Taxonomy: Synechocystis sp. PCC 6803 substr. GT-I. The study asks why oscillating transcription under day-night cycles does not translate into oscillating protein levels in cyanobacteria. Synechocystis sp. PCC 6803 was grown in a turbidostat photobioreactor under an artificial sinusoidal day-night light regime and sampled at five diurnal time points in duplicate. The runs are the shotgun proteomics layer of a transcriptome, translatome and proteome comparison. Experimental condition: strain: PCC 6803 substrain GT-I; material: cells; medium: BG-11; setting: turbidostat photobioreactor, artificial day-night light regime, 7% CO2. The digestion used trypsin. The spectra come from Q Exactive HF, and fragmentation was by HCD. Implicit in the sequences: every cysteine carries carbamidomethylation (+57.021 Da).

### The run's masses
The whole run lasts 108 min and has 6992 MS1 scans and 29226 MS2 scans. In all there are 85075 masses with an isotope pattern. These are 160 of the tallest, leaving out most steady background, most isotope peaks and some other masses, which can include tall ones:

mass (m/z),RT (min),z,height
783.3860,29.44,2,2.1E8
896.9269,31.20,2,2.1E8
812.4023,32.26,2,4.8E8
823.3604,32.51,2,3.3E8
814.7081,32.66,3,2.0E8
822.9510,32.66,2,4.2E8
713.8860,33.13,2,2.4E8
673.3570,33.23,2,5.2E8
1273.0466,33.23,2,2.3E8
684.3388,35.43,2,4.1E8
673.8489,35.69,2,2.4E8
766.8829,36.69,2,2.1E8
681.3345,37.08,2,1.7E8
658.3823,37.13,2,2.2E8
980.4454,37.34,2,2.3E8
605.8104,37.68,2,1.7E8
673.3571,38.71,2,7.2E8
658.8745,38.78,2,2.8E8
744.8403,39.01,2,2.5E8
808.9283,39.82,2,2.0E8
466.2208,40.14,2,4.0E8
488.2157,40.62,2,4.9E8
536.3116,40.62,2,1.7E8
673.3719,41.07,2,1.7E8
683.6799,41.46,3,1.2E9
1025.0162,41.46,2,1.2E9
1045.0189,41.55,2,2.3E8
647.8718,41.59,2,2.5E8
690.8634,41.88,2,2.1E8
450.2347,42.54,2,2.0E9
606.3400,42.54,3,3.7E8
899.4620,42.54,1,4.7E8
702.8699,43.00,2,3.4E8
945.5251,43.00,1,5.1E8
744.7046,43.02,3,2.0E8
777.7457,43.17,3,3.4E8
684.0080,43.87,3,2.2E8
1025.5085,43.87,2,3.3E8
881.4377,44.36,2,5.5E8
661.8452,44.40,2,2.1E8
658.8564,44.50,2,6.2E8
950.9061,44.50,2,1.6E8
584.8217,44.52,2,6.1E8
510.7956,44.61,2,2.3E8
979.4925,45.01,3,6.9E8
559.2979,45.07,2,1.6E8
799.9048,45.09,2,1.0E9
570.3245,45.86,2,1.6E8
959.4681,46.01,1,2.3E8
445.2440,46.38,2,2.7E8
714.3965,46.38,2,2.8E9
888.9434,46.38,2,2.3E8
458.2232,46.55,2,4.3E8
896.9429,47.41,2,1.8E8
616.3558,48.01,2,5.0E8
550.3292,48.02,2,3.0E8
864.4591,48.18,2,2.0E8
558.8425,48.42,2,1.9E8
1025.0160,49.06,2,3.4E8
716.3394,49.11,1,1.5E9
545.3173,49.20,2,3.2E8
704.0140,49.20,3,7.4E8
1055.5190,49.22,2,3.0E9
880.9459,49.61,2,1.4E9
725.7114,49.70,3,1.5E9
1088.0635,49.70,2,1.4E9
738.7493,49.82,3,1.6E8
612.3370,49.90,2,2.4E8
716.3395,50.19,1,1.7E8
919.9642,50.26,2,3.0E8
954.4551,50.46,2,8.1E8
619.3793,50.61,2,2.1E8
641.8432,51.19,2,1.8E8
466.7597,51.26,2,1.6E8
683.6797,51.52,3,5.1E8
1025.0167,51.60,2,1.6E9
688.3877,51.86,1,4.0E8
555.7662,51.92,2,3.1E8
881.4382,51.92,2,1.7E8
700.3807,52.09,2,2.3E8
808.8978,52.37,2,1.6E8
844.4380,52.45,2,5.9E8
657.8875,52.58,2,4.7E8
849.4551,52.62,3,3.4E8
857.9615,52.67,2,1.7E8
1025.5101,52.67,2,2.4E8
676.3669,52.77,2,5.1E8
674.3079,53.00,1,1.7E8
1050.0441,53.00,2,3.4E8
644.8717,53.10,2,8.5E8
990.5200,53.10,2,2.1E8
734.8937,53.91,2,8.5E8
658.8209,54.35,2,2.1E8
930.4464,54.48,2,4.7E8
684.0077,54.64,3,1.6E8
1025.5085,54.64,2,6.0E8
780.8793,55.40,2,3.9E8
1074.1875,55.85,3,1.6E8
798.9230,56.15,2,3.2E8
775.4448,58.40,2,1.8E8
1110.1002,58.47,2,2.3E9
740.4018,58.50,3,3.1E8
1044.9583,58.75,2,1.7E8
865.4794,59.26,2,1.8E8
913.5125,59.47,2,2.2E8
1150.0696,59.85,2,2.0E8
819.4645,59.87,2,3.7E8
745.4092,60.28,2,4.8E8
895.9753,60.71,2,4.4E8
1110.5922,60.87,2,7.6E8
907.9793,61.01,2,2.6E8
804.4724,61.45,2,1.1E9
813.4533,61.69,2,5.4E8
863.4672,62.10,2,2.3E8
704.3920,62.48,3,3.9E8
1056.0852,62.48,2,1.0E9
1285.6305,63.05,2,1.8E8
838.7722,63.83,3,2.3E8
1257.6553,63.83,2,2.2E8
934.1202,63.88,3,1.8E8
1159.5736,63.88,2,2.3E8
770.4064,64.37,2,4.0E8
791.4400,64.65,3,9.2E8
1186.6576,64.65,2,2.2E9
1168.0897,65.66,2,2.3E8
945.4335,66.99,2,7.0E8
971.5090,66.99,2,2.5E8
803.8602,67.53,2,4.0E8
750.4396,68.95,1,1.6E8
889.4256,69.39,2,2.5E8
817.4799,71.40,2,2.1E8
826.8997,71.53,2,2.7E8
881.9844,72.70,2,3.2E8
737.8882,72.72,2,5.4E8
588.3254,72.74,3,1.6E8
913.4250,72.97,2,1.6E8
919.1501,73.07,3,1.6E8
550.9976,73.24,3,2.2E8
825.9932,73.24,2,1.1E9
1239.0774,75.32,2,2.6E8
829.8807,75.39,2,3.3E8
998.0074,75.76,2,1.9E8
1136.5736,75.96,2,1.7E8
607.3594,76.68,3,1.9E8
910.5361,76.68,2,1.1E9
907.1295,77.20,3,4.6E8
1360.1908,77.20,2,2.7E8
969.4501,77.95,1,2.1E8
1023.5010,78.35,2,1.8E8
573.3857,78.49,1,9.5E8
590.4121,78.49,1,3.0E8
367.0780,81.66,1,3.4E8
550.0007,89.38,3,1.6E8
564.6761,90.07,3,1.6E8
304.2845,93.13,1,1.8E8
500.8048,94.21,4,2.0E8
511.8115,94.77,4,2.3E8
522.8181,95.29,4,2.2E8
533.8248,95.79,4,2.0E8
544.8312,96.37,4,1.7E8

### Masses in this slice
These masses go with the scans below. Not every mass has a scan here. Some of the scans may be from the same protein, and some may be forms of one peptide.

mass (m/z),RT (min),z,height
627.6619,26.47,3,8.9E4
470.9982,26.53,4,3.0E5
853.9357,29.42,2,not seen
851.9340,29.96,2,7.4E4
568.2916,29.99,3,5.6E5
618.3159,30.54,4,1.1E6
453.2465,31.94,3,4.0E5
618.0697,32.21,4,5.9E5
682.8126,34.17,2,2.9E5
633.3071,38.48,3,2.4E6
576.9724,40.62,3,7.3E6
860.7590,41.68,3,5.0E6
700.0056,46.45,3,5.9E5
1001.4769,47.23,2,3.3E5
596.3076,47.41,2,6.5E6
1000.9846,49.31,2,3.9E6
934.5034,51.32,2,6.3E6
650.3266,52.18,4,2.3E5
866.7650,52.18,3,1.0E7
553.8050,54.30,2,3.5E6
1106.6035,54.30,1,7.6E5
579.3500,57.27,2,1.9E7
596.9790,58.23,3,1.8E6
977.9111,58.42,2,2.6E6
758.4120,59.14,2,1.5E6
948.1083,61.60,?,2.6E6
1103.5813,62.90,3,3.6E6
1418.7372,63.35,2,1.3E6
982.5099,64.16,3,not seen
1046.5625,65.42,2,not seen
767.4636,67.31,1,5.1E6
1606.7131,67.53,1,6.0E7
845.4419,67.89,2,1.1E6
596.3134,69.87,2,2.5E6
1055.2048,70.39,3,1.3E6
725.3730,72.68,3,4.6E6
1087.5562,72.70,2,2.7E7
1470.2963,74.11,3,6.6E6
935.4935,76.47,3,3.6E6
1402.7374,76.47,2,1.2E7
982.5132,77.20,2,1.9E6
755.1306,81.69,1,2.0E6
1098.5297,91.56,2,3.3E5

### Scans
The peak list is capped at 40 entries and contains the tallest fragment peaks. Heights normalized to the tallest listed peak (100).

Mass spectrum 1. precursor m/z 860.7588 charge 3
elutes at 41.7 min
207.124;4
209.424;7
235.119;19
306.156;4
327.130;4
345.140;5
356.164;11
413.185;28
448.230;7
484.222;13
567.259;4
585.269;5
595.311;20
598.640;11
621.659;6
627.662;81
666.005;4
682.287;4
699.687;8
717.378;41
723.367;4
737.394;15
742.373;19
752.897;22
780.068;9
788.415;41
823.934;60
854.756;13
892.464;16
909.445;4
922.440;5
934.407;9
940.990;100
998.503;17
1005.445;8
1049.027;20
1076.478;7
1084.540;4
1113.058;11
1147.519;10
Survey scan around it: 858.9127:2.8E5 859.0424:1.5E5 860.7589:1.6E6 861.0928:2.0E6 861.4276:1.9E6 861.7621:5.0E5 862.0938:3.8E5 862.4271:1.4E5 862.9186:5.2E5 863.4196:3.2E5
Best hit: [-17.0265]-QMIGATDPHAAAPGTIRGDYGVSVGR (prob. 0.90)
From: Nucleoside diphosphate kinase (ndk, P74494)
Peak identities: 207.124 internal PH-CO, 235.119 internal PH, 306.156 internal PHA, 345.140 internal GATD, 356.164 b3+, 413.185 b4+, 448.230 internal PHAAA, 484.222 b5+, 567.259 b6-H2O+, 585.269 b6+, 682.287 b7-H2O+, 717.378 y14++, 737.394 y7+, 742.373 y23+++, 752.897 y15++, 780.068 y24+++, 788.415 y16++, 823.934 y17++, 854.756 parent-H2O+++, 892.464 y18++, 909.445 y9+, 922.440 b19++, 934.407 b9+, 940.990 y19++, 998.503 y20++, 1005.445 b10+, 1049.027 y21++, 1076.478 b11+, 1084.540 y22++, 1113.058 y23++, 1147.519 b12+

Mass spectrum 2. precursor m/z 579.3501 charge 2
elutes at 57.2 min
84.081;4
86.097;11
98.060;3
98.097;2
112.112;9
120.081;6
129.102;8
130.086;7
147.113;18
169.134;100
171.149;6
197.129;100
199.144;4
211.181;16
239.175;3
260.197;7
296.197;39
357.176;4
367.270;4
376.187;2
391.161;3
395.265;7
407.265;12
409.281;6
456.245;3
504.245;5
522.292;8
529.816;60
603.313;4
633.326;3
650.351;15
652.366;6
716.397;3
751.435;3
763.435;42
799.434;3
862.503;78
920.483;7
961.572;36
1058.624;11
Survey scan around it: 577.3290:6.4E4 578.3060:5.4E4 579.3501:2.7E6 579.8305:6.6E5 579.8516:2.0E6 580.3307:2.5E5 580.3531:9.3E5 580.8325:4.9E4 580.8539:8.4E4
Best hit: VPVVLQDFLK (prob. 0.99)
From: Serine--tRNA ligase (serS, P73201)
Peak identities: 84.081 Imm-K-NH3, 86.097 Imm-L/I, 120.081 Imm-F, 129.102 y1-H2O+, 130.086 y1-NH3+, 147.113 y1+, 169.134 a2+, 171.149 internal VV-CO, 197.129 b2+, 199.144 internal VV, 260.197 y2+, 296.197 b3+, 357.176 internal LQD, 367.270 a4+, 376.187 internal DFL, 391.161 internal QDF, 395.265 b4+, 407.265 y3+, 409.281 internal PVVL, 456.245 internal VLQD, 504.245 internal LQDF, 522.292 y4+, 529.816 y9++, 633.326 y5-NH3+, 650.351 y5+, 652.366 internal PVVLQD, 751.435 b7+, 763.435 y6+, 862.503 y7+, 961.572 y8+, 1058.624 y9+

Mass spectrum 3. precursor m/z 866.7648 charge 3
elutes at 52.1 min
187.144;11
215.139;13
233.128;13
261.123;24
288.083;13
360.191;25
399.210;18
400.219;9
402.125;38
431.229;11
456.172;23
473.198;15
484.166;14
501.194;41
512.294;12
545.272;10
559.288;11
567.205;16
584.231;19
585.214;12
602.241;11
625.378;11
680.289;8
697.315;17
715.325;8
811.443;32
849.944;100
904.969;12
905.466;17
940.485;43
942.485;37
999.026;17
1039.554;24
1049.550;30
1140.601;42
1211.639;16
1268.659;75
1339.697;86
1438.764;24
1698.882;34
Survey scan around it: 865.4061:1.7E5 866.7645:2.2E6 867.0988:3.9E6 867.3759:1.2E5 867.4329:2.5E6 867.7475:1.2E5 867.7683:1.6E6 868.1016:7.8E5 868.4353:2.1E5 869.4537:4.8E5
Best hit: DGDNVTIGQPYVAGATVEGEILSHR (prob. 0.99)
From: Large ribosomal subunit protein bL21 (rplU, P74266)
Peak identities: 187.144 internal TI-CO, 215.139 internal TI, 233.128 internal PY-CO, 261.123 internal PY, 288.083 b3+, 360.191 internal PYV, 399.210 y3+, 400.219 internal TIGQ, 402.125 b4+, 431.229 internal PYVA, 473.198 a5+, 484.166 b5-NH3+, 501.194 b5+, 512.294 y4+, 559.288 internal PYVAGA, 584.231 b6-H2O+, 585.214 b6-NH3+, 602.241 b6+, 625.378 y5+, 697.315 b7-H2O+, 715.325 b7+, 811.443 y7+, 849.944 y16++, 904.969 y17-H2O++, 905.466 y17-NH3++, 940.485 y8+, 942.485 y18++, 999.026 y19++, 1039.554 y9+, 1049.550 y20++, 1140.601 y10+, 1211.639 y11+, 1268.659 y12+, 1339.697 y13+, 1438.764 y14+, 1698.882 y16+

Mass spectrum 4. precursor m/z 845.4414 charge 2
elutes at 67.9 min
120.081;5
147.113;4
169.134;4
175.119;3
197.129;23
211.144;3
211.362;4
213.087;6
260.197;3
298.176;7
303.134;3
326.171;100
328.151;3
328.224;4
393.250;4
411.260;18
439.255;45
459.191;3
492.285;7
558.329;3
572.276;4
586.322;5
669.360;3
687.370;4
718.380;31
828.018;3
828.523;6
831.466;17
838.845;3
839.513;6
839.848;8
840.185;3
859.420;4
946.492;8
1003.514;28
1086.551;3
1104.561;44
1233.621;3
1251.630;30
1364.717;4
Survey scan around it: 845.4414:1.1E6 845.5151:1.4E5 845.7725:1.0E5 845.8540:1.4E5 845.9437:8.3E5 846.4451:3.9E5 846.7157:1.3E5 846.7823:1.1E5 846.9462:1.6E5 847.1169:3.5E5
Best hit: [+26.0157]-LGELFTGDLPETMIK (prob. 0.90)
From: Trigger factor (tig, Q55511)
Peak identities: 120.081 Imm-F, 147.113 y1+, 169.134 a2+, 197.129 b2+, 211.144 internal LP, 260.197 y2+, 298.176 a3+, 326.171 b3+, 328.151 internal PET, 411.260 a4+, 439.255 b4+, 459.191 internal PETM, 492.285 y4+, 558.329 a5+, 572.276 internal PETMI, 586.322 b5+, 669.360 b6-H2O+, 687.370 b6+, 718.380 y6+, 831.466 y7+, 859.420 b8+, 946.492 y8+, 1003.514 y9+, 1086.551 y10-H2O+, 1104.561 y10+, 1233.621 y11-H2O+, 1251.630 y11+, 1364.717 y12+

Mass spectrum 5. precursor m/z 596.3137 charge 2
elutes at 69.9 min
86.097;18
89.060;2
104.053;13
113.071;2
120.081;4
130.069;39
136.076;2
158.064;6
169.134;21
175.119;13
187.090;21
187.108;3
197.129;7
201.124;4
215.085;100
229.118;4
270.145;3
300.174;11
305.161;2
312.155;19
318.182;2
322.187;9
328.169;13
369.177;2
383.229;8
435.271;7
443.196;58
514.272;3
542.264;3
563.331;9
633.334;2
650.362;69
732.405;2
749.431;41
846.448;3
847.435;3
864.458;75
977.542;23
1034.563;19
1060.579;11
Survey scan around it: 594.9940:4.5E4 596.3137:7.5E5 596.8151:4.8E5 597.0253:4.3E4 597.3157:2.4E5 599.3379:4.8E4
Best hit: [+26.0157]-MGLDVSQLFR (prob. 0.90)
From: Trigger factor (tig, Q55511)
Peak identities: 86.097 Imm-L/I, 104.053 Imm-M, 120.081 Imm-F, 130.069 a1+, 158.064 b1+, 175.119 y1+, 187.090 a2+, 187.108 internal VS, 201.124 internal LD-CO, 215.085 b2+, 229.118 internal LD, 300.174 a3+, 305.161 y2-NH3+, 322.187 y2+, 328.169 b3+, 435.271 y3+, 443.196 b4+, 514.272 a5+, 542.264 b5+, 563.331 y4+, 633.334 y5-NH3+, 650.362 y5+, 732.405 y6-NH3+, 749.431 y6+, 846.448 y7-H2O+, 847.435 y7-NH3+, 864.458 y7+, 977.542 y8+, 1034.563 y9+

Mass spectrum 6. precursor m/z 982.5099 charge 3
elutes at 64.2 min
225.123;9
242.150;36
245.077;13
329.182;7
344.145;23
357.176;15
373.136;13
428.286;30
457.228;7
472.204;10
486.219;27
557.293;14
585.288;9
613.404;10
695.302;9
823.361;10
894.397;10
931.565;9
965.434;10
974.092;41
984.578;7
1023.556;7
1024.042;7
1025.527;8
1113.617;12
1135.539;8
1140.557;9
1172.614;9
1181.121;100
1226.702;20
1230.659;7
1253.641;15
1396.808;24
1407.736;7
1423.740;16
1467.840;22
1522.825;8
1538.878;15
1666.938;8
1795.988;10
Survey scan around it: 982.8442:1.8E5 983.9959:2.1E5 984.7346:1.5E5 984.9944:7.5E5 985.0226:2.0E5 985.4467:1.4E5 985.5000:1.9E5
Best hit: LQDEVPAFSYEQAAGIIEEELGKPIAK (prob. 0.99)
From: Uncharacterized protein sll1770 (sll1770, P73627)
Peak identities: 225.123 b2-NH3+, 242.150 b2+, 245.077 internal DE, 329.182 a3+, 344.145 internal DEV, 357.176 b3+, 373.136 internal QDE, 428.286 y4+, 472.204 internal QDEV, 486.219 b4+, 557.293 a5+, 585.288 b5+, 613.404 y6+, 695.302 internal PAFSYE, 984.578 y9+, 1113.617 y10+, 1172.614 y22-NH3++, 1181.121 y22++, 1226.702 y11+, 1230.659 y23++, 1396.808 y13+, 1467.840 y14+, 1538.878 y15+, 1666.938 y16+, 1795.988 y17+

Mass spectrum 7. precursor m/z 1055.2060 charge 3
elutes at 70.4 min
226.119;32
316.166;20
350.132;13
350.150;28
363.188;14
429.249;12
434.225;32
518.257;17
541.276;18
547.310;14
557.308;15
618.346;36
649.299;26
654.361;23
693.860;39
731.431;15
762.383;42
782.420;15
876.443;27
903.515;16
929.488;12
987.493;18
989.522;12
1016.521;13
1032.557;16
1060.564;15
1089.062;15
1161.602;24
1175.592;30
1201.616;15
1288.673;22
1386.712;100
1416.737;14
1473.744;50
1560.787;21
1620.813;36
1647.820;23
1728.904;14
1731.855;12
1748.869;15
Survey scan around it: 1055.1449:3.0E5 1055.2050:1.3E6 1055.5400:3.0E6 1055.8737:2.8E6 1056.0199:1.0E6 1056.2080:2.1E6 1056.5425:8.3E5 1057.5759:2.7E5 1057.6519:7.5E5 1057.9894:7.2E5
Best hit: YWVEALPQPFAIQFSPQEETAIAIASEK (prob. 0.99)
From: Sll0023 protein (sll0023, Q55658)
Peak identities: 226.119 internal PQ, 316.166 internal PFA, 350.150 b2+, 363.188 y3+, 429.249 internal PFAI, 434.225 y4+, 541.276 internal PQPFA, 547.310 y5+, 557.308 internal PFAIQ, 618.346 y6+, 649.299 b5+, 654.361 internal PQPFAI, 693.860 y13++, 731.431 y7+, 762.383 b6+, 903.515 y9+, 987.493 b8+, 1032.557 y10+, 1089.062 y20++, 1161.602 y11+, 1201.616 y22++, 1386.712 y13+, 1473.744 y14+, 1620.813 y15+, 1731.855 y16-NH3+, 1748.869 y16+

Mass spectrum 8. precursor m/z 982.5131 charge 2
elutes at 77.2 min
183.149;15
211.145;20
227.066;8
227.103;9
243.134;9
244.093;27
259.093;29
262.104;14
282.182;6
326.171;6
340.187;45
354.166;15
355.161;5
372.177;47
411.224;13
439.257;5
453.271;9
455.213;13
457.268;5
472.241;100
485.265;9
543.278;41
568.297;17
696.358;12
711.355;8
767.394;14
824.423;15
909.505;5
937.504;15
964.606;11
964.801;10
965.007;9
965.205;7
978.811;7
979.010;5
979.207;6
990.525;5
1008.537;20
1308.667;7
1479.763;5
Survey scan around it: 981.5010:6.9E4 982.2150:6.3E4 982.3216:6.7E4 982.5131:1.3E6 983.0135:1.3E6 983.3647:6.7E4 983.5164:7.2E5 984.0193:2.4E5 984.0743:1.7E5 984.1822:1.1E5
Best hit: EELIPEILDQAGIAPLEN (prob. 0.90)
From: Methylenetetrahydrofolate reductase (slr2141, P73677)
Peak identities: 183.149 internal IP-CO, 211.145 internal IP, 227.103 internal PE, 243.134 internal EL, 244.093 y2-H2O+, 259.093 b2+, 262.104 y2+, 282.182 internal IAP, 340.187 internal IPE, 354.166 b3-H2O+, 372.177 b3+, 411.224 internal APLE, 453.271 internal ELIP, 455.213 y4-NH3+, 457.268 a4+, 472.241 y4+, 485.265 b4+, 543.278 y5+, 568.297 internal PEILD, 696.358 y7-NH3+, 711.355 b6+, 767.394 y8-NH3+, 1308.667 b12+, 1479.763 y14+

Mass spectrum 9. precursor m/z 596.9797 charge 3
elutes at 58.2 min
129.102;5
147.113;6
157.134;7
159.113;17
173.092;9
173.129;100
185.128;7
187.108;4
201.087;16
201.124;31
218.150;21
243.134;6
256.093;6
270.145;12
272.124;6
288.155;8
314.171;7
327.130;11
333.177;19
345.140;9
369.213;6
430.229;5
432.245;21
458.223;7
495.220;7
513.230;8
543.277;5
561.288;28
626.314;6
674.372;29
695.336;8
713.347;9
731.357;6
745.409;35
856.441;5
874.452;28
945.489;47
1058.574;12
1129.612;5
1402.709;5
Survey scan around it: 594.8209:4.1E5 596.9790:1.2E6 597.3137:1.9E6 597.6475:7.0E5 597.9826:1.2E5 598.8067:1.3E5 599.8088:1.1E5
Best hit: SISVN[+0.9840]GTAIAEALEVDAK (prob. 0.95)
From: Large ribosomal subunit protein bL21 (rplU, P74266)
Peak identities: 129.102 y1-H2O+, 147.113 y1+, 157.134 internal AI-CO, 159.113 internal SV-CO, 173.092 internal TA, 173.129 a2+, 185.128 internal AI, 187.108 internal SV, 201.087 internal AE, 201.124 b2+, 218.150 y2+, 243.134 internal LE, 270.145 b3-H2O+, 272.124 internal VN[+0.9840]G, 288.155 b3+, 314.171 internal IAE, 333.177 y3+, 345.140 internal N[+0.9840]GTA, 369.213 b4-H2O+, 432.245 y4+, 543.277 y5-H2O+, 561.288 y5+, 674.372 y6+, 713.347 b8-H2O+, 731.357 b8+, 745.409 y7+, 856.441 y8-H2O+, 874.452 y8+, 945.489 y9+, 1058.574 y10+, 1129.612 y11+, 1402.709 y14+

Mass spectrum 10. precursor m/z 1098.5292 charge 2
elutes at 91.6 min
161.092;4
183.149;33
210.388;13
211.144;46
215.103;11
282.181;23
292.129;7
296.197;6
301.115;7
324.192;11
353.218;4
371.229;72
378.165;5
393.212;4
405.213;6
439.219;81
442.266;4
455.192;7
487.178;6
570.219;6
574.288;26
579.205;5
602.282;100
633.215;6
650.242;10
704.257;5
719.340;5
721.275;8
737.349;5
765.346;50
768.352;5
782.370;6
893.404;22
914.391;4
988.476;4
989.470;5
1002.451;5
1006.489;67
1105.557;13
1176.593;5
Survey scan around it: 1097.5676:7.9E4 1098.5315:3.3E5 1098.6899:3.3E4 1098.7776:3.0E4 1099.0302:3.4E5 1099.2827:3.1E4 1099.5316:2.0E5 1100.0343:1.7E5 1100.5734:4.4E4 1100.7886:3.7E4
Best hit: [-17.0265]-QLVDYYQLVAYGENDAPLAA (prob. 0.99)
From: Slr0384 protein (slr0384, Q55598)
Peak identities: 161.092 y2+, 183.149 internal PL-CO, 211.144 internal PL, 215.103 internal VD, 282.181 internal APL, 292.129 internal YQ, 296.197 a3+, 301.115 internal GEN, 324.192 b3+, 353.218 y4-H2O+, 371.229 y4+, 378.165 internal VDY, 405.213 internal YQL, 439.219 b4+, 442.266 y5+, 455.192 internal YYQ, 570.219 internal DYYQ, 574.288 a5+, 602.282 b5+, 737.349 a6+, 765.346 b6+, 782.370 y8-H2O+, 893.404 b7+, 988.476 b8-H2O+, 989.470 b8-NH3+, 1002.451 y10-H2O+, 1006.489 b8+, 1105.557 b9+, 1176.593 b10+

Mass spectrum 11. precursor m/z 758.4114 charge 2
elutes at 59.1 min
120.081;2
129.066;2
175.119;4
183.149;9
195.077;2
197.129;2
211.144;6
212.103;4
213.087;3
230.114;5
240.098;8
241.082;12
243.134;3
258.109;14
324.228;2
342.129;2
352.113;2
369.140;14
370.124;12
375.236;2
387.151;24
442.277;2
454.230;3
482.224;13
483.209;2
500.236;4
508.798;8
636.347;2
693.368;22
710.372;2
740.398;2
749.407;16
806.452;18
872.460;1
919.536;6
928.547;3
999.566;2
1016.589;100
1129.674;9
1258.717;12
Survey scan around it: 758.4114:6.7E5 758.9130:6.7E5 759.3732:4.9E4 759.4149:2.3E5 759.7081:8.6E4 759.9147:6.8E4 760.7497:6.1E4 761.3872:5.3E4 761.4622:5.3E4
Best hit: QEELPIIGNFSLR (prob. 0.99)
From: Trigger factor (tig, Q55511)
Peak identities: 120.081 Imm-F, 175.119 y1+, 183.149 internal LP-CO, 211.144 internal LP, 230.114 a2+, 240.098 b2-H2O+, 241.082 b2-NH3+, 243.134 internal EL, 258.109 b2+, 324.228 internal LPI, 369.140 b3-H2O+, 370.124 b3-NH3+, 375.236 y3+, 387.151 b3+, 482.224 b4-H2O+, 483.209 b4-NH3+, 500.236 b4+, 508.798 y9++, 636.347 y5+, 693.368 y6+, 710.372 b6+, 749.407 parent-H2O++, 806.452 y7+, 919.536 y8+, 999.566 y9-NH3+, 1016.589 y9+, 1129.674 y10+, 1258.717 y11+

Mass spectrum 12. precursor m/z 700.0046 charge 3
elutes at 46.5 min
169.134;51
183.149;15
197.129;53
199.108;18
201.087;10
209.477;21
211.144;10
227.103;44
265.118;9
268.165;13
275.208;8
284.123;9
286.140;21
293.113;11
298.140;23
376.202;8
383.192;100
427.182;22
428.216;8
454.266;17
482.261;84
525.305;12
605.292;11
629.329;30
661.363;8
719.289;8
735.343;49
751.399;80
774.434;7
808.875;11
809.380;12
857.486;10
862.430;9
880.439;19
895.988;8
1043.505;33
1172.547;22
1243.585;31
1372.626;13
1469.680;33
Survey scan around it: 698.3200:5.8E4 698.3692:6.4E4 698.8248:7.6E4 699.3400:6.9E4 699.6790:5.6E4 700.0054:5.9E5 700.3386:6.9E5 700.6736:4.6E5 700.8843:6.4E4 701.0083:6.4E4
Best hit: [+26.0157]-VAADVFPEAEYEPESYKK (prob. 0.90)
From: Trigger factor (tig, Q55511)
Peak identities: 169.134 a2+, 197.129 b2+, 199.108 internal PE-CO, 201.087 internal EA, 227.103 internal PE, 265.118 internal EY-CO, 268.165 b3+, 275.208 y2+, 286.140 internal ADV, 293.113 internal EY, 298.140 internal PEA, 376.202 y6++, 383.192 b4+, 427.182 internal PEAE, 454.266 a5+, 482.261 b5+, 525.305 y4+, 605.292 internal PESYK, 629.329 b6+, 719.289 internal PEAEYE, 735.343 y12++, 751.399 y6+, 808.875 y13++, 809.380 y13++ M+1, 862.430 y7-H2O+, 880.439 y7+, 1043.505 y8+, 1172.547 y9+, 1243.585 y10+, 1372.626 y11+, 1469.680 y12+

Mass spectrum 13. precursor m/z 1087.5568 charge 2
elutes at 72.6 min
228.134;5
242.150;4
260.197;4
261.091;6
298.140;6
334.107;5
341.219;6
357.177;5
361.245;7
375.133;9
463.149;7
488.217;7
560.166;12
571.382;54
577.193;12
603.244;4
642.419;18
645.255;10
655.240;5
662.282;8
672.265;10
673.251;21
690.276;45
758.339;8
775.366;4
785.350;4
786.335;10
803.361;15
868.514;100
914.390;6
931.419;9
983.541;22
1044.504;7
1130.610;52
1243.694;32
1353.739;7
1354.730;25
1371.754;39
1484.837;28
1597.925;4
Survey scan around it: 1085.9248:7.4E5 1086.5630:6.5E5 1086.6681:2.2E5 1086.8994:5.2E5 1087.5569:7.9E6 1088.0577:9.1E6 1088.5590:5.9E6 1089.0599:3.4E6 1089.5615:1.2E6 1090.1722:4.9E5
Best hit: SDMENLIQIFDPEAPLTIK (prob. 0.99)
From: Trigger factor (tig, Q55511)
Peak identities: 228.134 internal NL, 242.150 internal IQ, 260.197 y2+, 261.091 internal ME, 298.140 internal PEA, 334.107 b3+, 341.219 internal NLI, 357.177 internal ENL, 361.245 y3+, 375.133 internal MEN, 463.149 b4+, 488.217 internal MENL, 560.166 b5-NH3+, 571.382 y5+, 577.193 b5+, 642.419 y6+, 662.282 a6+, 672.265 b6-H2O+, 673.251 b6-NH3+, 690.276 b6+, 775.366 a7+, 785.350 b7-H2O+, 786.335 b7-NH3+, 803.361 b7+, 868.514 y8+, 914.390 b8-NH3+, 931.419 b8+, 983.541 y9+, 1044.504 b9+, 1130.610 y10+, 1243.694 y11+, 1353.739 y12-H2O+, 1354.730 y12-NH3+, 1371.754 y12+, 1484.837 y13+, 1597.925 y14+

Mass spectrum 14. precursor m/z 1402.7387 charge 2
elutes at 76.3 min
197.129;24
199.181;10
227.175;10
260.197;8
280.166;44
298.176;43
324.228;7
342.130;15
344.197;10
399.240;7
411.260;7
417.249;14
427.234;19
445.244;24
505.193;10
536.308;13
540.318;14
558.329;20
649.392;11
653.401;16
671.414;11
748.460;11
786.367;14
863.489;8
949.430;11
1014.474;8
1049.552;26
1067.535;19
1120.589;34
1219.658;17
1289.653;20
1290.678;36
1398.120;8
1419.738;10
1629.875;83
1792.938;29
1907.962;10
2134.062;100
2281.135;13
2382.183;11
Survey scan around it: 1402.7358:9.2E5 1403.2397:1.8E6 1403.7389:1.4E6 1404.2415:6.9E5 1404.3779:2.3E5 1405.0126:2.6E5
Best hit: LIPVTFPEDYPLEAVAGEDVLFEIK (prob. 0.99)
From: Trigger factor (tig, Q55511)
Peak identities: 197.129 internal PV, 199.181 a2+, 227.175 b2+, 260.197 y2+, 280.166 internal PVT-H2O, 298.176 internal PVT, 324.228 b3+, 342.130 internal PED, 411.260 internal IPVT, 445.244 internal PVTF, 505.193 internal PEDY, 536.308 y4+, 649.392 y5+, 653.401 b6-H2O+, 671.414 b6+, 748.460 y6+, 863.489 y7+, 1049.552 y9+, 1067.535 y19++, 1120.589 y10+, 1219.658 y11+, 1289.653 y23++, 1419.738 y13+, 1629.875 y15+, 1792.938 y16+, 1907.962 y17+, 2134.062 y19+, 2281.135 y20+, 2382.183 y21+

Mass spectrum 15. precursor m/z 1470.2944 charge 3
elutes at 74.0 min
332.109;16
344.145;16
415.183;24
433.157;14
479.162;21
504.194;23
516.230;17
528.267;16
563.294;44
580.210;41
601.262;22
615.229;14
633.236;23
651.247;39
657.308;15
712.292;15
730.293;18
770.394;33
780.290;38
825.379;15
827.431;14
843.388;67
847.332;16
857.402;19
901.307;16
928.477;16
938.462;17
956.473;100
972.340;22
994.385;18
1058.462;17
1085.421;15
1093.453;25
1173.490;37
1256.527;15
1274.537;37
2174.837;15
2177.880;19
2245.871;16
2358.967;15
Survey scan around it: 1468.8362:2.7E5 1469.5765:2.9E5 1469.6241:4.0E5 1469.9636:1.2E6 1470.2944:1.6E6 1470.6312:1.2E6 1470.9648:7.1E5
Best hit: EWADVELLPEGSLSQTEEDTPDDDAEEEAIVDVEATSDEE with an M+2 precursor (prob. 0.85)
From: Trigger factor (tig, Q55511)
Peak identities: 332.109 internal SDE, 344.145 internal DVE, 415.183 internal ADVE, 433.157 internal TSDE, 479.162 y4+, 580.210 y5+, 601.262 b5+, 633.236 y6-H2O+, 651.247 y6+, 712.292 b6-H2O+, 780.290 y7+, 825.379 b7-H2O+, 843.388 b7+, 928.477 a8+, 938.462 b8-H2O+, 956.473 b8+, 994.385 y9+, 1093.453 y10+, 2177.880 y20+

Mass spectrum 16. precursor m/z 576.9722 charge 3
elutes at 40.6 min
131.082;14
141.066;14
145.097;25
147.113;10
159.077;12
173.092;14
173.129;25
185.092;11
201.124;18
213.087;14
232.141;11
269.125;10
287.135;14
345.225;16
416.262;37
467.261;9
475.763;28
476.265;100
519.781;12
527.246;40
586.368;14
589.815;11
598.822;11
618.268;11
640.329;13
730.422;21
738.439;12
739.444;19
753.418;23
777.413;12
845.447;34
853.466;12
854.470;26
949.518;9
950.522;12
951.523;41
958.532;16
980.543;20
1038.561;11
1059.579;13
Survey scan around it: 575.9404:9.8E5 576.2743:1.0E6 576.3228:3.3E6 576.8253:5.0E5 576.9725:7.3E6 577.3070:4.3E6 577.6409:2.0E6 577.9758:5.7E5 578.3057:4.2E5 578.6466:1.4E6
Best hit: GTQFVHTLN[+0.9840]GSGLAIGR (prob. 0.99)
From: Serine--tRNA ligase (serS, P73201)
Peak identities: 131.082 a2+, 141.066 b2-H2O+, 159.077 b2+, 232.141 y2+, 269.125 b3-H2O+, 287.135 b3+, 345.225 y3+, 416.262 y4+, 586.368 y6+, 589.815 y12-H2O++, 598.822 y12++, 730.422 y8+, 777.413 y15-NH3++, 845.447 y9+, 958.532 y10+, 1059.579 y11+

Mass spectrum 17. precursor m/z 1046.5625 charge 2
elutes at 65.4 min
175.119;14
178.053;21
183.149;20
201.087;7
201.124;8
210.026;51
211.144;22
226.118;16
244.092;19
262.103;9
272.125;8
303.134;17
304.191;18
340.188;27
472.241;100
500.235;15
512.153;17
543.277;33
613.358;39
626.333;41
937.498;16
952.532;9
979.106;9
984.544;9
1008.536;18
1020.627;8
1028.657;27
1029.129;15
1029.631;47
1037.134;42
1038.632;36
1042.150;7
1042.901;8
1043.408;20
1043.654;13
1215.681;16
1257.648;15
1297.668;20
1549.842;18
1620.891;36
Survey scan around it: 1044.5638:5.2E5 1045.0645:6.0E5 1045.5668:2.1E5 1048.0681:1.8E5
Relative to scan 8, the neutral mass is about 128.10 Da heavier. Shared peaks include scan 8's y2+, y4+ and y5+. Shifted by that mass: scan 8's b4+ to 613.358 (b5+ here).
Best hit: KEELIPEILDQAGIAPLEN (prob. 0.90)
From: Methylenetetrahydrofolate reductase (slr2141, P73677)
Peak identities: 244.092 y2-H2O+, 262.103 y2+, 340.188 internal IPE, 472.241 y4+, 543.277 y5+, 613.358 b5+, 952.532 b8+, 1549.842 b14+, 1620.891 b15+

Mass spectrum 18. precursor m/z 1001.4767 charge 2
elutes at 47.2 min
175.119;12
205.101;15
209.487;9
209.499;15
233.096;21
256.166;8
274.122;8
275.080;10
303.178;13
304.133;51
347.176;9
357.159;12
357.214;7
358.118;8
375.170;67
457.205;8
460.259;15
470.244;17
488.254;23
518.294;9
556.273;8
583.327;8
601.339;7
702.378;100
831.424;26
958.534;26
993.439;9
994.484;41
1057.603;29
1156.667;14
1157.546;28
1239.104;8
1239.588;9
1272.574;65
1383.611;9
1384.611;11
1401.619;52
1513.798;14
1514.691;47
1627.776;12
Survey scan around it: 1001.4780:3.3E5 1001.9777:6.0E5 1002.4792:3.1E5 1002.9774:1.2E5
Best hit: TMAAILEN[+0.9840]YYEPSSGQVK (prob. 0.99)
From: Serine--tRNA ligase (serS, P73201)
Peak identities: 205.101 a2+, 233.096 b2+, 256.166 internal AAI, 274.122 internal MAA, 304.133 b3+, 347.176 a4+, 357.159 b4-H2O+, 357.214 y3-NH3+, 375.170 b4+, 457.205 internal PSSGQ, 460.259 a5+, 470.244 b5-H2O+, 488.254 b5+, 518.294 y5+, 556.273 internal PSSGQV, 583.327 b6-H2O+, 601.339 b6+, 702.378 y7+, 831.424 y8+, 994.484 y9+, 1157.546 y10+, 1272.574 y11+, 1383.611 y12-H2O+, 1384.611 y12-H2O+ M+1, 1401.619 y12+, 1514.691 y13+, 1627.776 y14+

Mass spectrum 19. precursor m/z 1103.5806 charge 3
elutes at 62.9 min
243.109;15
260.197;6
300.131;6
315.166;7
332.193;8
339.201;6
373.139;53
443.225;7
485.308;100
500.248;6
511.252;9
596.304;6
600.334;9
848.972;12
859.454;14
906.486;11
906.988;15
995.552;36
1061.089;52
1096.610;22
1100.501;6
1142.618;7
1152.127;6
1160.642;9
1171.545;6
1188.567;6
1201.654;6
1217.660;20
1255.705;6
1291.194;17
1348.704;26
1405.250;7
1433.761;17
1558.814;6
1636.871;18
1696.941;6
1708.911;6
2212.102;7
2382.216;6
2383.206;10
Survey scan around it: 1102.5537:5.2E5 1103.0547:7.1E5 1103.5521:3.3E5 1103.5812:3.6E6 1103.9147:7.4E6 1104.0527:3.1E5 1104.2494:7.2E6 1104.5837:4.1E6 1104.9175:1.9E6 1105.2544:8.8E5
Best hit: SLNQGLDFNQAPLVDGRLDLFPGAAVDPQLK (prob. 0.99)
From: Methylenetetrahydrofolate reductase (slr2141, P73677)
Peak identities: 243.109 internal NQ, 260.197 y2+, 300.131 internal NQG, 315.166 b3+, 339.201 internal PQL, 443.225 b4+, 485.308 y4+, 500.248 b5+, 511.252 internal PGAAVD, 596.304 b6-NH3+, 600.334 y5+, 848.972 y16++, 906.486 y17++, 906.988 y17++ M+1, 995.552 y10+, 1061.089 y20++, 1096.610 y21++, 1100.501 b10-NH3+, 1142.618 y11+, 1152.127 y22-NH3++, 1160.642 y22++, 1171.545 b11-NH3+, 1188.567 b11+, 1217.660 y23++, 1255.705 y12+, 1291.194 y24++, 1348.704 y25++, 1405.250 y26++, 1433.761 y27++, 1696.941 y16+

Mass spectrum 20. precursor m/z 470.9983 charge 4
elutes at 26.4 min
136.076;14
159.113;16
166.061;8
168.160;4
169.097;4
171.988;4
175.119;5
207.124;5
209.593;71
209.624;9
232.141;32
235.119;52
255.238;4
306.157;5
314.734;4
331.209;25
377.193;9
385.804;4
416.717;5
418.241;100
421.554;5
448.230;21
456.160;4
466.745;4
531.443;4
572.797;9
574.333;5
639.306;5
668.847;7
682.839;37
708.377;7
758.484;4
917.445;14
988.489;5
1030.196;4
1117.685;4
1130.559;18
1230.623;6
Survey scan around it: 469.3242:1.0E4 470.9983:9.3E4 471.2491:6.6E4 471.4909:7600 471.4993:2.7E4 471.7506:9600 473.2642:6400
Relative to scan 1, the neutral mass is about 699.29 Da lighter. Moved by the same mass, divided by the ion's charge: that scan's b9+ to 235.119 (b2+ here), b10+ to 306.157 (b3+ here), b11+ to 377.193 (b4+ here), b12+ to 448.230 (b5+ here), b19++ to 572.797 (b12++ here).
Best hit: PHAAAPGTIRGDYGVSVGR (prob. 0.99)
From: Nucleoside diphosphate kinase (ndk, P74494)
Peak identities: 136.076 Imm-Y, 169.097 internal AP, 175.119 y1+, 207.124 a2+, 209.624 y4++, 232.141 y2+, 235.119 b2+, 306.157 b3+, 331.209 y3+, 377.193 b4+, 418.241 y4+, 448.230 b5+, 466.745 parent-NH3++++, 572.797 b12++, 574.333 y6+, 668.847 y13++, 682.839 b14++, 708.377 y14-H2O++

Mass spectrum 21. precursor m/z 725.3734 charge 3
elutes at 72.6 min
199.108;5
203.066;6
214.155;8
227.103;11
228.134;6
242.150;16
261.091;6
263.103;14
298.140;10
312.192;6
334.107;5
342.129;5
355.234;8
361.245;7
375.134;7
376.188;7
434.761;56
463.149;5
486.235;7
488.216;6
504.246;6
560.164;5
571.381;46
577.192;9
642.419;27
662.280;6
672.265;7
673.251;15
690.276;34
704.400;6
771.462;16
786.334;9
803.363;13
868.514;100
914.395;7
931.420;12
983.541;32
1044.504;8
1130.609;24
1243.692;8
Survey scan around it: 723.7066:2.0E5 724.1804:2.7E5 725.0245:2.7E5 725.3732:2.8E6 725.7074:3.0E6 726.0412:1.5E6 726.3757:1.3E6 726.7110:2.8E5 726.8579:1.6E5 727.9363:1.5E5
The same neutral mass as scan 13, in a different charge state and at about the same time. Recurring here: that scan's b9+, y3+, y5+, y6+, y8+, y9+, y10+ and y11+.
Best hit: SDMENLIQIFDPEAPLTIK (prob. 0.99)
From: Trigger factor (tig, Q55511)
Peak identities: 199.108 internal PE-CO, 203.066 b2+, 214.155 internal IQ-CO, 227.103 internal PE, 228.134 internal NL, 242.150 internal IQ, 261.091 internal ME, 263.103 internal FD, 298.140 internal PEA, 312.192 internal PLT, 334.107 b3+, 342.129 internal DPE, 355.234 internal LIQ, 361.245 y3+, 375.134 internal MEN, 376.188 internal IFD, 434.761 y8++, 463.149 b4+, 488.216 internal MENL, 504.246 internal QIFD, 560.164 b5-NH3+, 571.381 y5+, 577.192 b5+, 642.419 y6+, 662.280 a6+, 672.265 b6-H2O+, 673.251 b6-NH3+, 690.276 b6+, 771.462 y7+, 786.334 b7-NH3+, 803.363 b7+, 868.514 y8+, 914.395 b8-NH3+, 931.420 b8+, 983.541 y9+, 1044.504 b9+, 1130.609 y10+, 1243.692 y11+

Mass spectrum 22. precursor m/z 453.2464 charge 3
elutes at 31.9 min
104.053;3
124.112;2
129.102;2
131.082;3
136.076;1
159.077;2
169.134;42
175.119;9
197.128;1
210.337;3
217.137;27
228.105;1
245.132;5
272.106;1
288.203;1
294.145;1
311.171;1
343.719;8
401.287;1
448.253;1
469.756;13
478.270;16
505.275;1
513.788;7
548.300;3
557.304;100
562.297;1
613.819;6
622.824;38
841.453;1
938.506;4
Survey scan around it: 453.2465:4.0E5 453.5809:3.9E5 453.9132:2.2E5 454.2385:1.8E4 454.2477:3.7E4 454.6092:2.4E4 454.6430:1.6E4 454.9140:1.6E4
Best hit: LMSAPGDRELLR (prob. 0.99)
From: Slr0384 protein (slr0384, Q55598)
Peak identities: 104.053 Imm-M, 131.082 internal SA-CO, 159.077 internal SA, 175.119 y1+, 217.137 a2+, 245.132 b2+, 288.203 y2+, 343.719 y5++, 401.287 y3+, 469.756 y8-NH3++, 478.270 y8++, 505.275 y9-NH3++, 513.788 y9++, 548.300 y10-H2O++, 557.304 y10++, 613.819 y11-H2O++, 622.824 y11++, 841.453 y7-NH3+, 938.506 y8-NH3+

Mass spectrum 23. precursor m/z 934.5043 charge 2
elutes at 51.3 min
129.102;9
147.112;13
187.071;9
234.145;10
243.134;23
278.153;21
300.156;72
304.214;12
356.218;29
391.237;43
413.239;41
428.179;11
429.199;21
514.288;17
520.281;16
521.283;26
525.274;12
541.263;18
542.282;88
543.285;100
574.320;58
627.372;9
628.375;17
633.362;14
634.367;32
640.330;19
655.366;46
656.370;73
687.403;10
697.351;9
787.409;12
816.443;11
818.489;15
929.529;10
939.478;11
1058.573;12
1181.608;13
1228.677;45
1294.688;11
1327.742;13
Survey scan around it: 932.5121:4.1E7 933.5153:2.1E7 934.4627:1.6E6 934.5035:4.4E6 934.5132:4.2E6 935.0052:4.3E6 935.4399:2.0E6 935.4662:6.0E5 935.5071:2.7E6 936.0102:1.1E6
Best hit: LPDSQVGLEIEIPATASK (prob. 0.99)
From: Trigger factor (tig, Q55511)
Peak identities: 129.102 y1-H2O+, 147.112 y1+, 234.145 y2+, 300.156 internal GLE, 356.218 internal LEI, 413.239 internal GLEI, 428.179 internal PDSQ, 541.263 b5+, 574.320 y6+, 640.330 b6+, 655.366 y13-H2O++, 687.403 y7+, 697.351 b7+, 816.443 y8+, 929.529 y9+, 939.478 b9+, 1058.573 y10+, 1181.608 b11+, 1228.677 y12+, 1294.688 b12+, 1327.742 y13+

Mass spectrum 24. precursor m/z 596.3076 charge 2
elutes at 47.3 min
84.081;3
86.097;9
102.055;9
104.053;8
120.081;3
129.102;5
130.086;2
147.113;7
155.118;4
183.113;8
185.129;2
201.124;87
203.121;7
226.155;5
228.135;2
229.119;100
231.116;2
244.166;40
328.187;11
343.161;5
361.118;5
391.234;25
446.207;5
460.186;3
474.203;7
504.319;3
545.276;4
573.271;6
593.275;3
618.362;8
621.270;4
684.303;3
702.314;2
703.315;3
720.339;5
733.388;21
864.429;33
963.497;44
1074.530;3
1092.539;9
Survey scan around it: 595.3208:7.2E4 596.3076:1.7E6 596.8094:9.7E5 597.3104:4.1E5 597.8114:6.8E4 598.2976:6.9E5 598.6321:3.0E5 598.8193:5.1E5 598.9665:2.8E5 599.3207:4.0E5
Best hit: VEVMDNIFPK (prob. 0.99)
From: Sll0735 protein (sll0735, P74630)
Peak identities: 84.081 Imm-K-NH3, 86.097 Imm-L/I, 102.055 Imm-E, 104.053 Imm-M, 120.081 Imm-F, 129.102 y1-H2O+, 130.086 y1-NH3+, 147.113 y1+, 201.124 a2+, 203.121 internal VM-CO, 226.155 y2-H2O+, 228.135 internal NI, 229.119 b2+, 231.116 internal VM, 244.166 y2+, 328.187 b3+, 343.161 internal DNI, 361.118 internal MDN, 391.234 y3+, 460.186 internal VMDN, 474.203 internal MDNI, 504.319 y4+, 618.362 y5+, 733.388 y6+, 864.429 y7+, 963.497 y8+, 1074.530 y9-H2O+, 1092.539 y9+

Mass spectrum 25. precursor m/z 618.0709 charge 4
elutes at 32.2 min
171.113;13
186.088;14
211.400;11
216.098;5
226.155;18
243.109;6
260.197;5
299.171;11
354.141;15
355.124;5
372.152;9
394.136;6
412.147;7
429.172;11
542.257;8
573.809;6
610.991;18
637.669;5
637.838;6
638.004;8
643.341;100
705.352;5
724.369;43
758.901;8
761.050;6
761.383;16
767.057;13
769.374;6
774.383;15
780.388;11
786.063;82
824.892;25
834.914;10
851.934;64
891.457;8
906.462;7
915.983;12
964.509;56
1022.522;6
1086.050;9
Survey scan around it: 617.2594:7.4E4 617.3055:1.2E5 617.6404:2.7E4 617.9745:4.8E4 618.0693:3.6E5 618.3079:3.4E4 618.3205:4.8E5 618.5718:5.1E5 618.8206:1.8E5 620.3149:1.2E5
Best hit: IGQGADPKGEEIQTLREEGNSLK (prob. 0.99)
From: Serine--tRNA ligase (serS, P73201)
Peak identities: 171.113 b2+, 186.088 internal GQ, 226.155 internal PK, 243.109 internal GQG, 260.197 y2+, 299.171 b3+, 372.152 internal QGAD, 542.257 b6+, 573.809 y10++, 610.991 y16+++, 637.838 y11++, 643.341 y17+++, 724.369 y20+++, 758.901 y13++, 767.057 y21+++, 786.063 y22+++, 851.934 y15++, 915.983 y16++, 964.509 y17++, 1086.050 y20++

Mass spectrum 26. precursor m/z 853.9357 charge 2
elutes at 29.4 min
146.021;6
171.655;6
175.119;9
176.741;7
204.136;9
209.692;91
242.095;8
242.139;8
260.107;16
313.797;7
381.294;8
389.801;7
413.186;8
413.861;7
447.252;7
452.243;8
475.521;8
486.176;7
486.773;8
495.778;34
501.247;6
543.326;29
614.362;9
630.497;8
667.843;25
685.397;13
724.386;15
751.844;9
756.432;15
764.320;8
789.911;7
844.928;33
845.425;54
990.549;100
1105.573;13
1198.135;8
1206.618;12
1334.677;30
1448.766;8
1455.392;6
Best hit: QMIGATDPHAAAPGTIR (prob. 0.99)
From: Nucleoside diphosphate kinase (ndk, P74494)
Peak identities: 175.119 y1+, 242.095 b2-H2O+, 260.107 b2+, 413.186 b4-NH3+, 447.252 y9++, 486.773 y10-H2O++, 495.778 y10++, 501.247 b5+, 543.326 y5+, 614.362 y6+, 667.843 y14++, 685.397 y7+, 724.386 y15++, 756.432 y8+, 789.911 y16++, 844.928 parent-H2O++, 845.425 parent-NH3++, 990.549 y10+, 1105.573 y11+, 1206.618 y12+, 1334.677 y14+

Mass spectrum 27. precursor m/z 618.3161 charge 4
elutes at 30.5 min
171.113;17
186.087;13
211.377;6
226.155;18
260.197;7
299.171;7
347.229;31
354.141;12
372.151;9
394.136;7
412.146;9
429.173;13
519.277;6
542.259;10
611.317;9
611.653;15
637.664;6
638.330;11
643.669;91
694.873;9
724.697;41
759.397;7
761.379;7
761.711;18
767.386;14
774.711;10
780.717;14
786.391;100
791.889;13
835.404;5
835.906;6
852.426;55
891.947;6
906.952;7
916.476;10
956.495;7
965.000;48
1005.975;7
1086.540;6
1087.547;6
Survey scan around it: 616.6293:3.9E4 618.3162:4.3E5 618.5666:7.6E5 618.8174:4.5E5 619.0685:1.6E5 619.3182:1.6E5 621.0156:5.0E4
Against scan 25, this peptide measures about 0.98 Da heavier. Shared peaks include scan 25's b2+, b3+, b6+ and y2+. Moved by the same mass, divided by the ion's charge: scan 25's y11++ to 638.330, y13++ to 759.397, y15++ to 852.426, y16++ to 916.476, y16+++ to 611.317.
Best hit: IGQGADPKGEEIQTLREEGN[+0.9840]SLK (prob. 0.95)
From: Serine--tRNA ligase (serS, P73201)
Peak identities: 171.113 b2+, 186.087 internal GQ, 226.155 internal PK, 260.197 y2+, 299.171 b3+, 347.229 y3+, 372.151 internal QGAD, 519.277 y5+, 542.259 b6+, 611.317 y16+++, 611.653 y16+++ M+1, 638.330 y11++, 643.669 y17+++, 694.873 y12++, 724.697 y20+++, 759.397 y13++, 767.386 y21+++, 786.391 y22+++, 852.426 y15++, 916.476 y16++, 956.495 y17-NH3++, 965.000 y17++, 1086.540 y20++

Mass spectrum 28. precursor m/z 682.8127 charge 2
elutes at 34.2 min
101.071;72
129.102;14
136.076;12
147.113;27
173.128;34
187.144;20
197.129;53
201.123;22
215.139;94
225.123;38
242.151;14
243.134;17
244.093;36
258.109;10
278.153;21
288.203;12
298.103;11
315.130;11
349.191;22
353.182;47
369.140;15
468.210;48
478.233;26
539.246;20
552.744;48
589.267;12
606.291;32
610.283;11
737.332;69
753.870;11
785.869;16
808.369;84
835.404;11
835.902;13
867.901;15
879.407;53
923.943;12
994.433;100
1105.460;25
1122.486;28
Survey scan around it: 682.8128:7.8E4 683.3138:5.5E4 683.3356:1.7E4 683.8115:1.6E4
Best hit: ELQDAAMQEAMK (prob. 0.99)
From: Sll1241 protein (sll1241, P73999)
Peak identities: 101.071 Imm-Q, 129.102 y1-H2O+, 147.113 y1+, 215.139 a2+, 225.123 b2-H2O+, 242.151 internal LQ, 243.134 b2+, 244.093 internal QD, 258.109 internal QE, 278.153 y2+, 315.130 internal QDA, 349.191 y3+, 353.182 b3-H2O+, 468.210 b4-H2O+, 478.233 y4+, 539.246 b5-H2O+, 552.744 y10-H2O++, 589.267 y5-NH3+, 606.291 y5+, 610.283 b6-H2O+, 737.332 y6+, 808.369 y7+, 879.407 y8+, 994.433 y9+, 1105.460 y10-NH3+, 1122.486 y10+

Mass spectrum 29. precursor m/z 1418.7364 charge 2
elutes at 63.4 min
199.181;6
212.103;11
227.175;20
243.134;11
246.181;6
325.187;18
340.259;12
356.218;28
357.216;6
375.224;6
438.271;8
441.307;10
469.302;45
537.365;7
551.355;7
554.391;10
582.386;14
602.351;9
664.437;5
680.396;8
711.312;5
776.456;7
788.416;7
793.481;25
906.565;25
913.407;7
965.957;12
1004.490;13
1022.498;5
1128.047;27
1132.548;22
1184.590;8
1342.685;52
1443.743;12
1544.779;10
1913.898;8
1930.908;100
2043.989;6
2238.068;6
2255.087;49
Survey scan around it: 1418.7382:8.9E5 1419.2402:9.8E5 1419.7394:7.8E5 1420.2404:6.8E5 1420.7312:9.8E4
Best hit: LLLELPNLPCETTPIGASEADNIEVK (prob. 0.99)
From: Serine--tRNA ligase (serS, P73201)
Peak identities: 199.181 a2+, 212.103 internal PN, 227.175 b2+, 243.134 internal LE, 246.181 y2+, 325.187 internal LPN, 340.259 b3+, 356.218 internal LLE, 357.216 y3-H2O+, 375.224 y3+, 438.271 internal LPNL, 441.307 a4+, 469.302 b4+, 554.391 a5+, 582.386 b5+, 602.351 y5+, 711.312 internal PNLPCE, 776.456 b7-NH3+, 788.416 y7+, 793.481 b7+, 906.565 b8+, 965.957 y18++, 1004.490 y9+, 1022.498 y19++, 1128.047 y21++, 1132.548 y11+, 1184.590 y22++, 1342.685 y13+, 1443.743 y14+, 1544.779 y15+, 1930.908 y18+, 2043.989 y19+, 2238.068 y21-NH3+, 2255.087 y21+

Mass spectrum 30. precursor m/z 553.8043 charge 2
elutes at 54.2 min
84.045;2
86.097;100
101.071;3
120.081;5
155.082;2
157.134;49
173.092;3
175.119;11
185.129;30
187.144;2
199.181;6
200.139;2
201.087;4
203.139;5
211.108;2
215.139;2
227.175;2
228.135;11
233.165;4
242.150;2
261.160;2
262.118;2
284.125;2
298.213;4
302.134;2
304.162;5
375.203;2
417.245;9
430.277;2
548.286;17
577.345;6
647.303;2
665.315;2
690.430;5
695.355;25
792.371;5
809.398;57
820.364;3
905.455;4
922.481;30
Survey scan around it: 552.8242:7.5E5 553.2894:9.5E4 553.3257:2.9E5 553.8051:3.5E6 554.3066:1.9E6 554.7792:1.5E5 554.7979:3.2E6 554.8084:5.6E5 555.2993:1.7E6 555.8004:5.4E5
Best hit: ALINFMLER (prob. 0.99)
From: Serine--tRNA ligase (serS, P73201)
Peak identities: 84.045 Imm-E-H2O, 86.097 Imm-L/I, 120.081 Imm-F, 157.134 a2+, 175.119 y1+, 185.129 b2+, 199.181 internal LI-CO, 200.139 internal IN-CO, 227.175 internal LI, 228.135 internal IN, 262.118 internal NF, 298.213 b3+, 304.162 y2+, 375.203 internal INF, 417.245 y3+, 548.286 y4+, 695.355 y5+, 792.371 y6-NH3+, 809.398 y6+, 905.455 y7-NH3+, 922.481 y7+
Likely co-fragmented peptide: AETLLFAALR [z=2] - 201.087 b2+, 302.134 b3+, 430.277 y4+, 577.345 y5+, 690.430 y6+

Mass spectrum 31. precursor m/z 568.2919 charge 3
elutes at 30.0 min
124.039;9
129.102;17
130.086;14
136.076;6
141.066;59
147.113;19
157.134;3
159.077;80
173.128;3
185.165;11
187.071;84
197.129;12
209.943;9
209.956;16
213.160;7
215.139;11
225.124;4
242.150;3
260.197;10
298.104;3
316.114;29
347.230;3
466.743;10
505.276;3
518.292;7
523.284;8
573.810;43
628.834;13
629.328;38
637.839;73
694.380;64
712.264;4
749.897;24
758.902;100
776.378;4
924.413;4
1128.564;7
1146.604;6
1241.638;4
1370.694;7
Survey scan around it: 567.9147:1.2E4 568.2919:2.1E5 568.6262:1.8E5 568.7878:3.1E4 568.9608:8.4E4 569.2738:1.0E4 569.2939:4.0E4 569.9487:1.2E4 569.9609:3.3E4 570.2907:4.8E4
Compared with scan 25, this peptide measures about 766.40 Da lighter. Recurring here: scan 25's y2+, y10++, y11++ and y13++.
Best hit: GEEIQTLREEGNSLK (prob. 0.99)
From: Serine--tRNA ligase (serS, P73201)
Peak identities: 129.102 y1-H2O+, 130.086 y1-NH3+, 147.113 y1+, 159.077 a2+, 187.071 b2+, 197.129 internal TL-H2O, 215.139 internal TL, 242.150 internal IQ, 260.197 y2+, 298.104 b3-H2O+, 316.114 b3+, 347.230 y3+, 466.743 y8++, 518.292 y5+, 523.284 y9++, 573.810 y10++, 628.834 y11-H2O++, 629.328 y6-H2O+, 637.839 y11++, 694.380 y12++, 749.897 y13-H2O++, 758.902 y13++, 776.378 y7+, 1146.604 y10+

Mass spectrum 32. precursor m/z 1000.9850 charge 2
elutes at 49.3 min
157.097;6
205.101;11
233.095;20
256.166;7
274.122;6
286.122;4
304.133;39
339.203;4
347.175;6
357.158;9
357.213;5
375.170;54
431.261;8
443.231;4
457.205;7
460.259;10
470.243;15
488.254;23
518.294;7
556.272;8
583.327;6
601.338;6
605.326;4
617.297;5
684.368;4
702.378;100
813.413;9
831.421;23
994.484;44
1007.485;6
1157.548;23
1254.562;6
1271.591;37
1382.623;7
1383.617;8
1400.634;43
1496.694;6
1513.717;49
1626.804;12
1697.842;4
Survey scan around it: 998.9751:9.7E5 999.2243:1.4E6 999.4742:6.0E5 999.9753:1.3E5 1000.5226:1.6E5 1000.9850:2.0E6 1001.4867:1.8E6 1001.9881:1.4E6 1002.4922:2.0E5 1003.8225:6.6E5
Relative to scan 18, the neutral mass is about 0.98 Da lighter. Recurring here: scan 18's b4+, b5+, b6+, y5+, y7+, y8+, y9+ and y10+. Moved by the same mass: scan 18's y11+ to 1271.591, y12+ to 1400.634, y13+ to 1513.717, y14+ to 1626.804.
Best hit: TMAAILENYYEPSSGQVK (prob. 0.99)
From: Serine--tRNA ligase (serS, P73201)
Peak identities: 205.101 a2+, 233.095 b2+, 256.166 internal AAI, 274.122 internal MAA, 286.122 b3-H2O+, 304.133 b3+, 347.175 a4+, 357.158 b4-H2O+, 357.213 y3-NH3+, 375.170 b4+, 431.261 y4+, 457.205 internal PSSGQ, 460.259 a5+, 470.243 b5-H2O+, 488.254 b5+, 518.294 y5+, 556.272 internal PSSGQV, 583.327 b6-H2O+, 601.338 b6+, 605.326 y6+, 684.368 y7-H2O+, 702.378 y7+, 813.413 y8-H2O+, 831.421 y8+, 994.484 y9+, 1007.485 b9+, 1157.548 y10+, 1254.562 y11-NH3+, 1271.591 y11+, 1382.623 y12-H2O+, 1383.617 y12-NH3+, 1400.634 y12+, 1496.694 y13-NH3+, 1513.717 y13+, 1626.804 y14+, 1697.842 y15+

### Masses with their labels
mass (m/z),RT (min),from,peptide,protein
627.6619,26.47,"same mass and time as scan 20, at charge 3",PHAAAPGTIRGDYGVSVGR,ndk
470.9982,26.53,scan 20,PHAAAPGTIRGDYGVSVGR,ndk
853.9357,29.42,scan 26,QMIGATDPHAAAPGTIR,ndk
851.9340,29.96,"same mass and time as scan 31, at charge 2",GEEIQTLREEGNSLK,serS
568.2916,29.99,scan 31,GEEIQTLREEGNSLK,serS
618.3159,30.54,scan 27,IGQGADPKGEEIQTLREEGN[+0.9840]SLK,serS
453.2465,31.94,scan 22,LMSAPGDRELLR,Slr0384 protein (Q55598)
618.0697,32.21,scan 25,IGQGADPKGEEIQTLREEGNSLK,serS
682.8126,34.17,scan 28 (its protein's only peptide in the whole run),ELQDAAMQEAMK,Sll1241 protein (P73999) (rests on one peptide)
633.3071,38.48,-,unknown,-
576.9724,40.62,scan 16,GTQFVHTLN[+0.9840]GSGLAIGR,serS
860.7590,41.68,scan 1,[-17.0265]-QMIGATDPHAAAPGTIRGDYGVSVGR,ndk
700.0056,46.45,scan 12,[+26.0157]-VAADVFPEAEYEPESYKK,tig
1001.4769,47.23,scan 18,TMAAILEN[+0.9840]YYEPSSGQVK,serS
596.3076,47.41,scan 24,VEVMDNIFPK,Sll0735 protein (P74630)
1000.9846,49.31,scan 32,TMAAILENYYEPSSGQVK,serS
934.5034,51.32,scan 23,LPDSQVGLEIEIPATASK,tig
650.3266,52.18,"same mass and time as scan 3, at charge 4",DGDNVTIGQPYVAGATVEGEILSHR,rplU
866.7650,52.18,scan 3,DGDNVTIGQPYVAGATVEGEILSHR,rplU
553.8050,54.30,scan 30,ALINFMLER,serS
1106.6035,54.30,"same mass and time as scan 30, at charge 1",ALINFMLER,serS
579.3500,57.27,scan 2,VPVVLQDFLK,serS
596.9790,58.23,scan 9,SISVN[+0.9840]GTAIAEALEVDAK,rplU
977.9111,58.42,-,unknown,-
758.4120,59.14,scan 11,QEELPIIGNFSLR,tig
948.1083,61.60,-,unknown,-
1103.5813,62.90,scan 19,SLNQGLDFNQAPLVDGRLDLFPGAAVDPQLK,Methylenetetrahydrofolate reductase (P73677)
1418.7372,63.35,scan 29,LLLELPNLPCETTPIGASEADNIEVK,serS
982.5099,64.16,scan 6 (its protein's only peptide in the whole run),LQDEVPAFSYEQAAGIIEEELGKPIAK,sll1770 (rests on one peptide)
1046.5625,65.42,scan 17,KEELIPEILDQAGIAPLEN,Methylenetetrahydrofolate reductase (P73677)
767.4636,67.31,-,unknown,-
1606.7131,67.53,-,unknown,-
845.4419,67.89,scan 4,[+26.0157]-LGELFTGDLPETMIK,tig
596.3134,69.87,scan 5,[+26.0157]-MGLDVSQLFR,tig
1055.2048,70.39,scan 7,YWVEALPQPFAIQFSPQEETAIAIASEK,Sll0023 protein (Q55658)
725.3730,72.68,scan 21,SDMENLIQIFDPEAPLTIK,tig
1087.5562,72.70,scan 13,SDMENLIQIFDPEAPLTIK,tig
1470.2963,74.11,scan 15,EWADVELLPEGSLSQTEEDTPDDDAEEEAIVDVEATSDEE with an M+2 precursor,tig
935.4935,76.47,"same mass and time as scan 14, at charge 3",LIPVTFPEDYPLEAVAGEDVLFEIK,tig
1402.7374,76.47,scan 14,LIPVTFPEDYPLEAVAGEDVLFEIK,tig
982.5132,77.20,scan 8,EELIPEILDQAGIAPLEN,Methylenetetrahydrofolate reductase (P73677)
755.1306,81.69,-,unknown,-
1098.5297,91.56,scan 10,[-17.0265]-QLVDYYQLVAYGENDAPLAA,Slr0384 protein (Q55598)

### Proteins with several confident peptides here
- Scans 1, 20 and 26: 3 peptides of Nucleoside diphosphate kinase (ndk, P74494). These scans cover residues 86-111 of its 149 residues.
- Scans 2, 16, 18, 25, 27, 29, 30, 31 and 32: 7 peptides of Serine--tRNA ligase (serS, P73201). These scans cover residues 64-86, 106-131, 184-192 and 382-426 of its 430 residues.
- Scans 3 and 9: 2 peptides of Large ribosomal subunit protein bL21 (rplU, P74266). These scans cover residues 44-68 and 101-118 of its 124 residues.
- Scans 4, 5, 11, 12, 13, 14, 15, 21 and 23: 8 peptides of Trigger factor (tig, Q55511). These scans cover residues 8-25, 82-131, 228-252, 309-323, 340-349 and 432-471 of its 471 residues.
- Scans 8, 17 and 19: 3 peptides of Methylenetetrahydrofolate reductase (slr2141, P73677). These scans cover residues 178-208 and 322-340 of its 340 residues.
- Scans 10 and 22: 2 peptides of Slr0384 protein (slr0384, Q55598). These scans cover residues 361-372 and 390-409 of its 409 residues.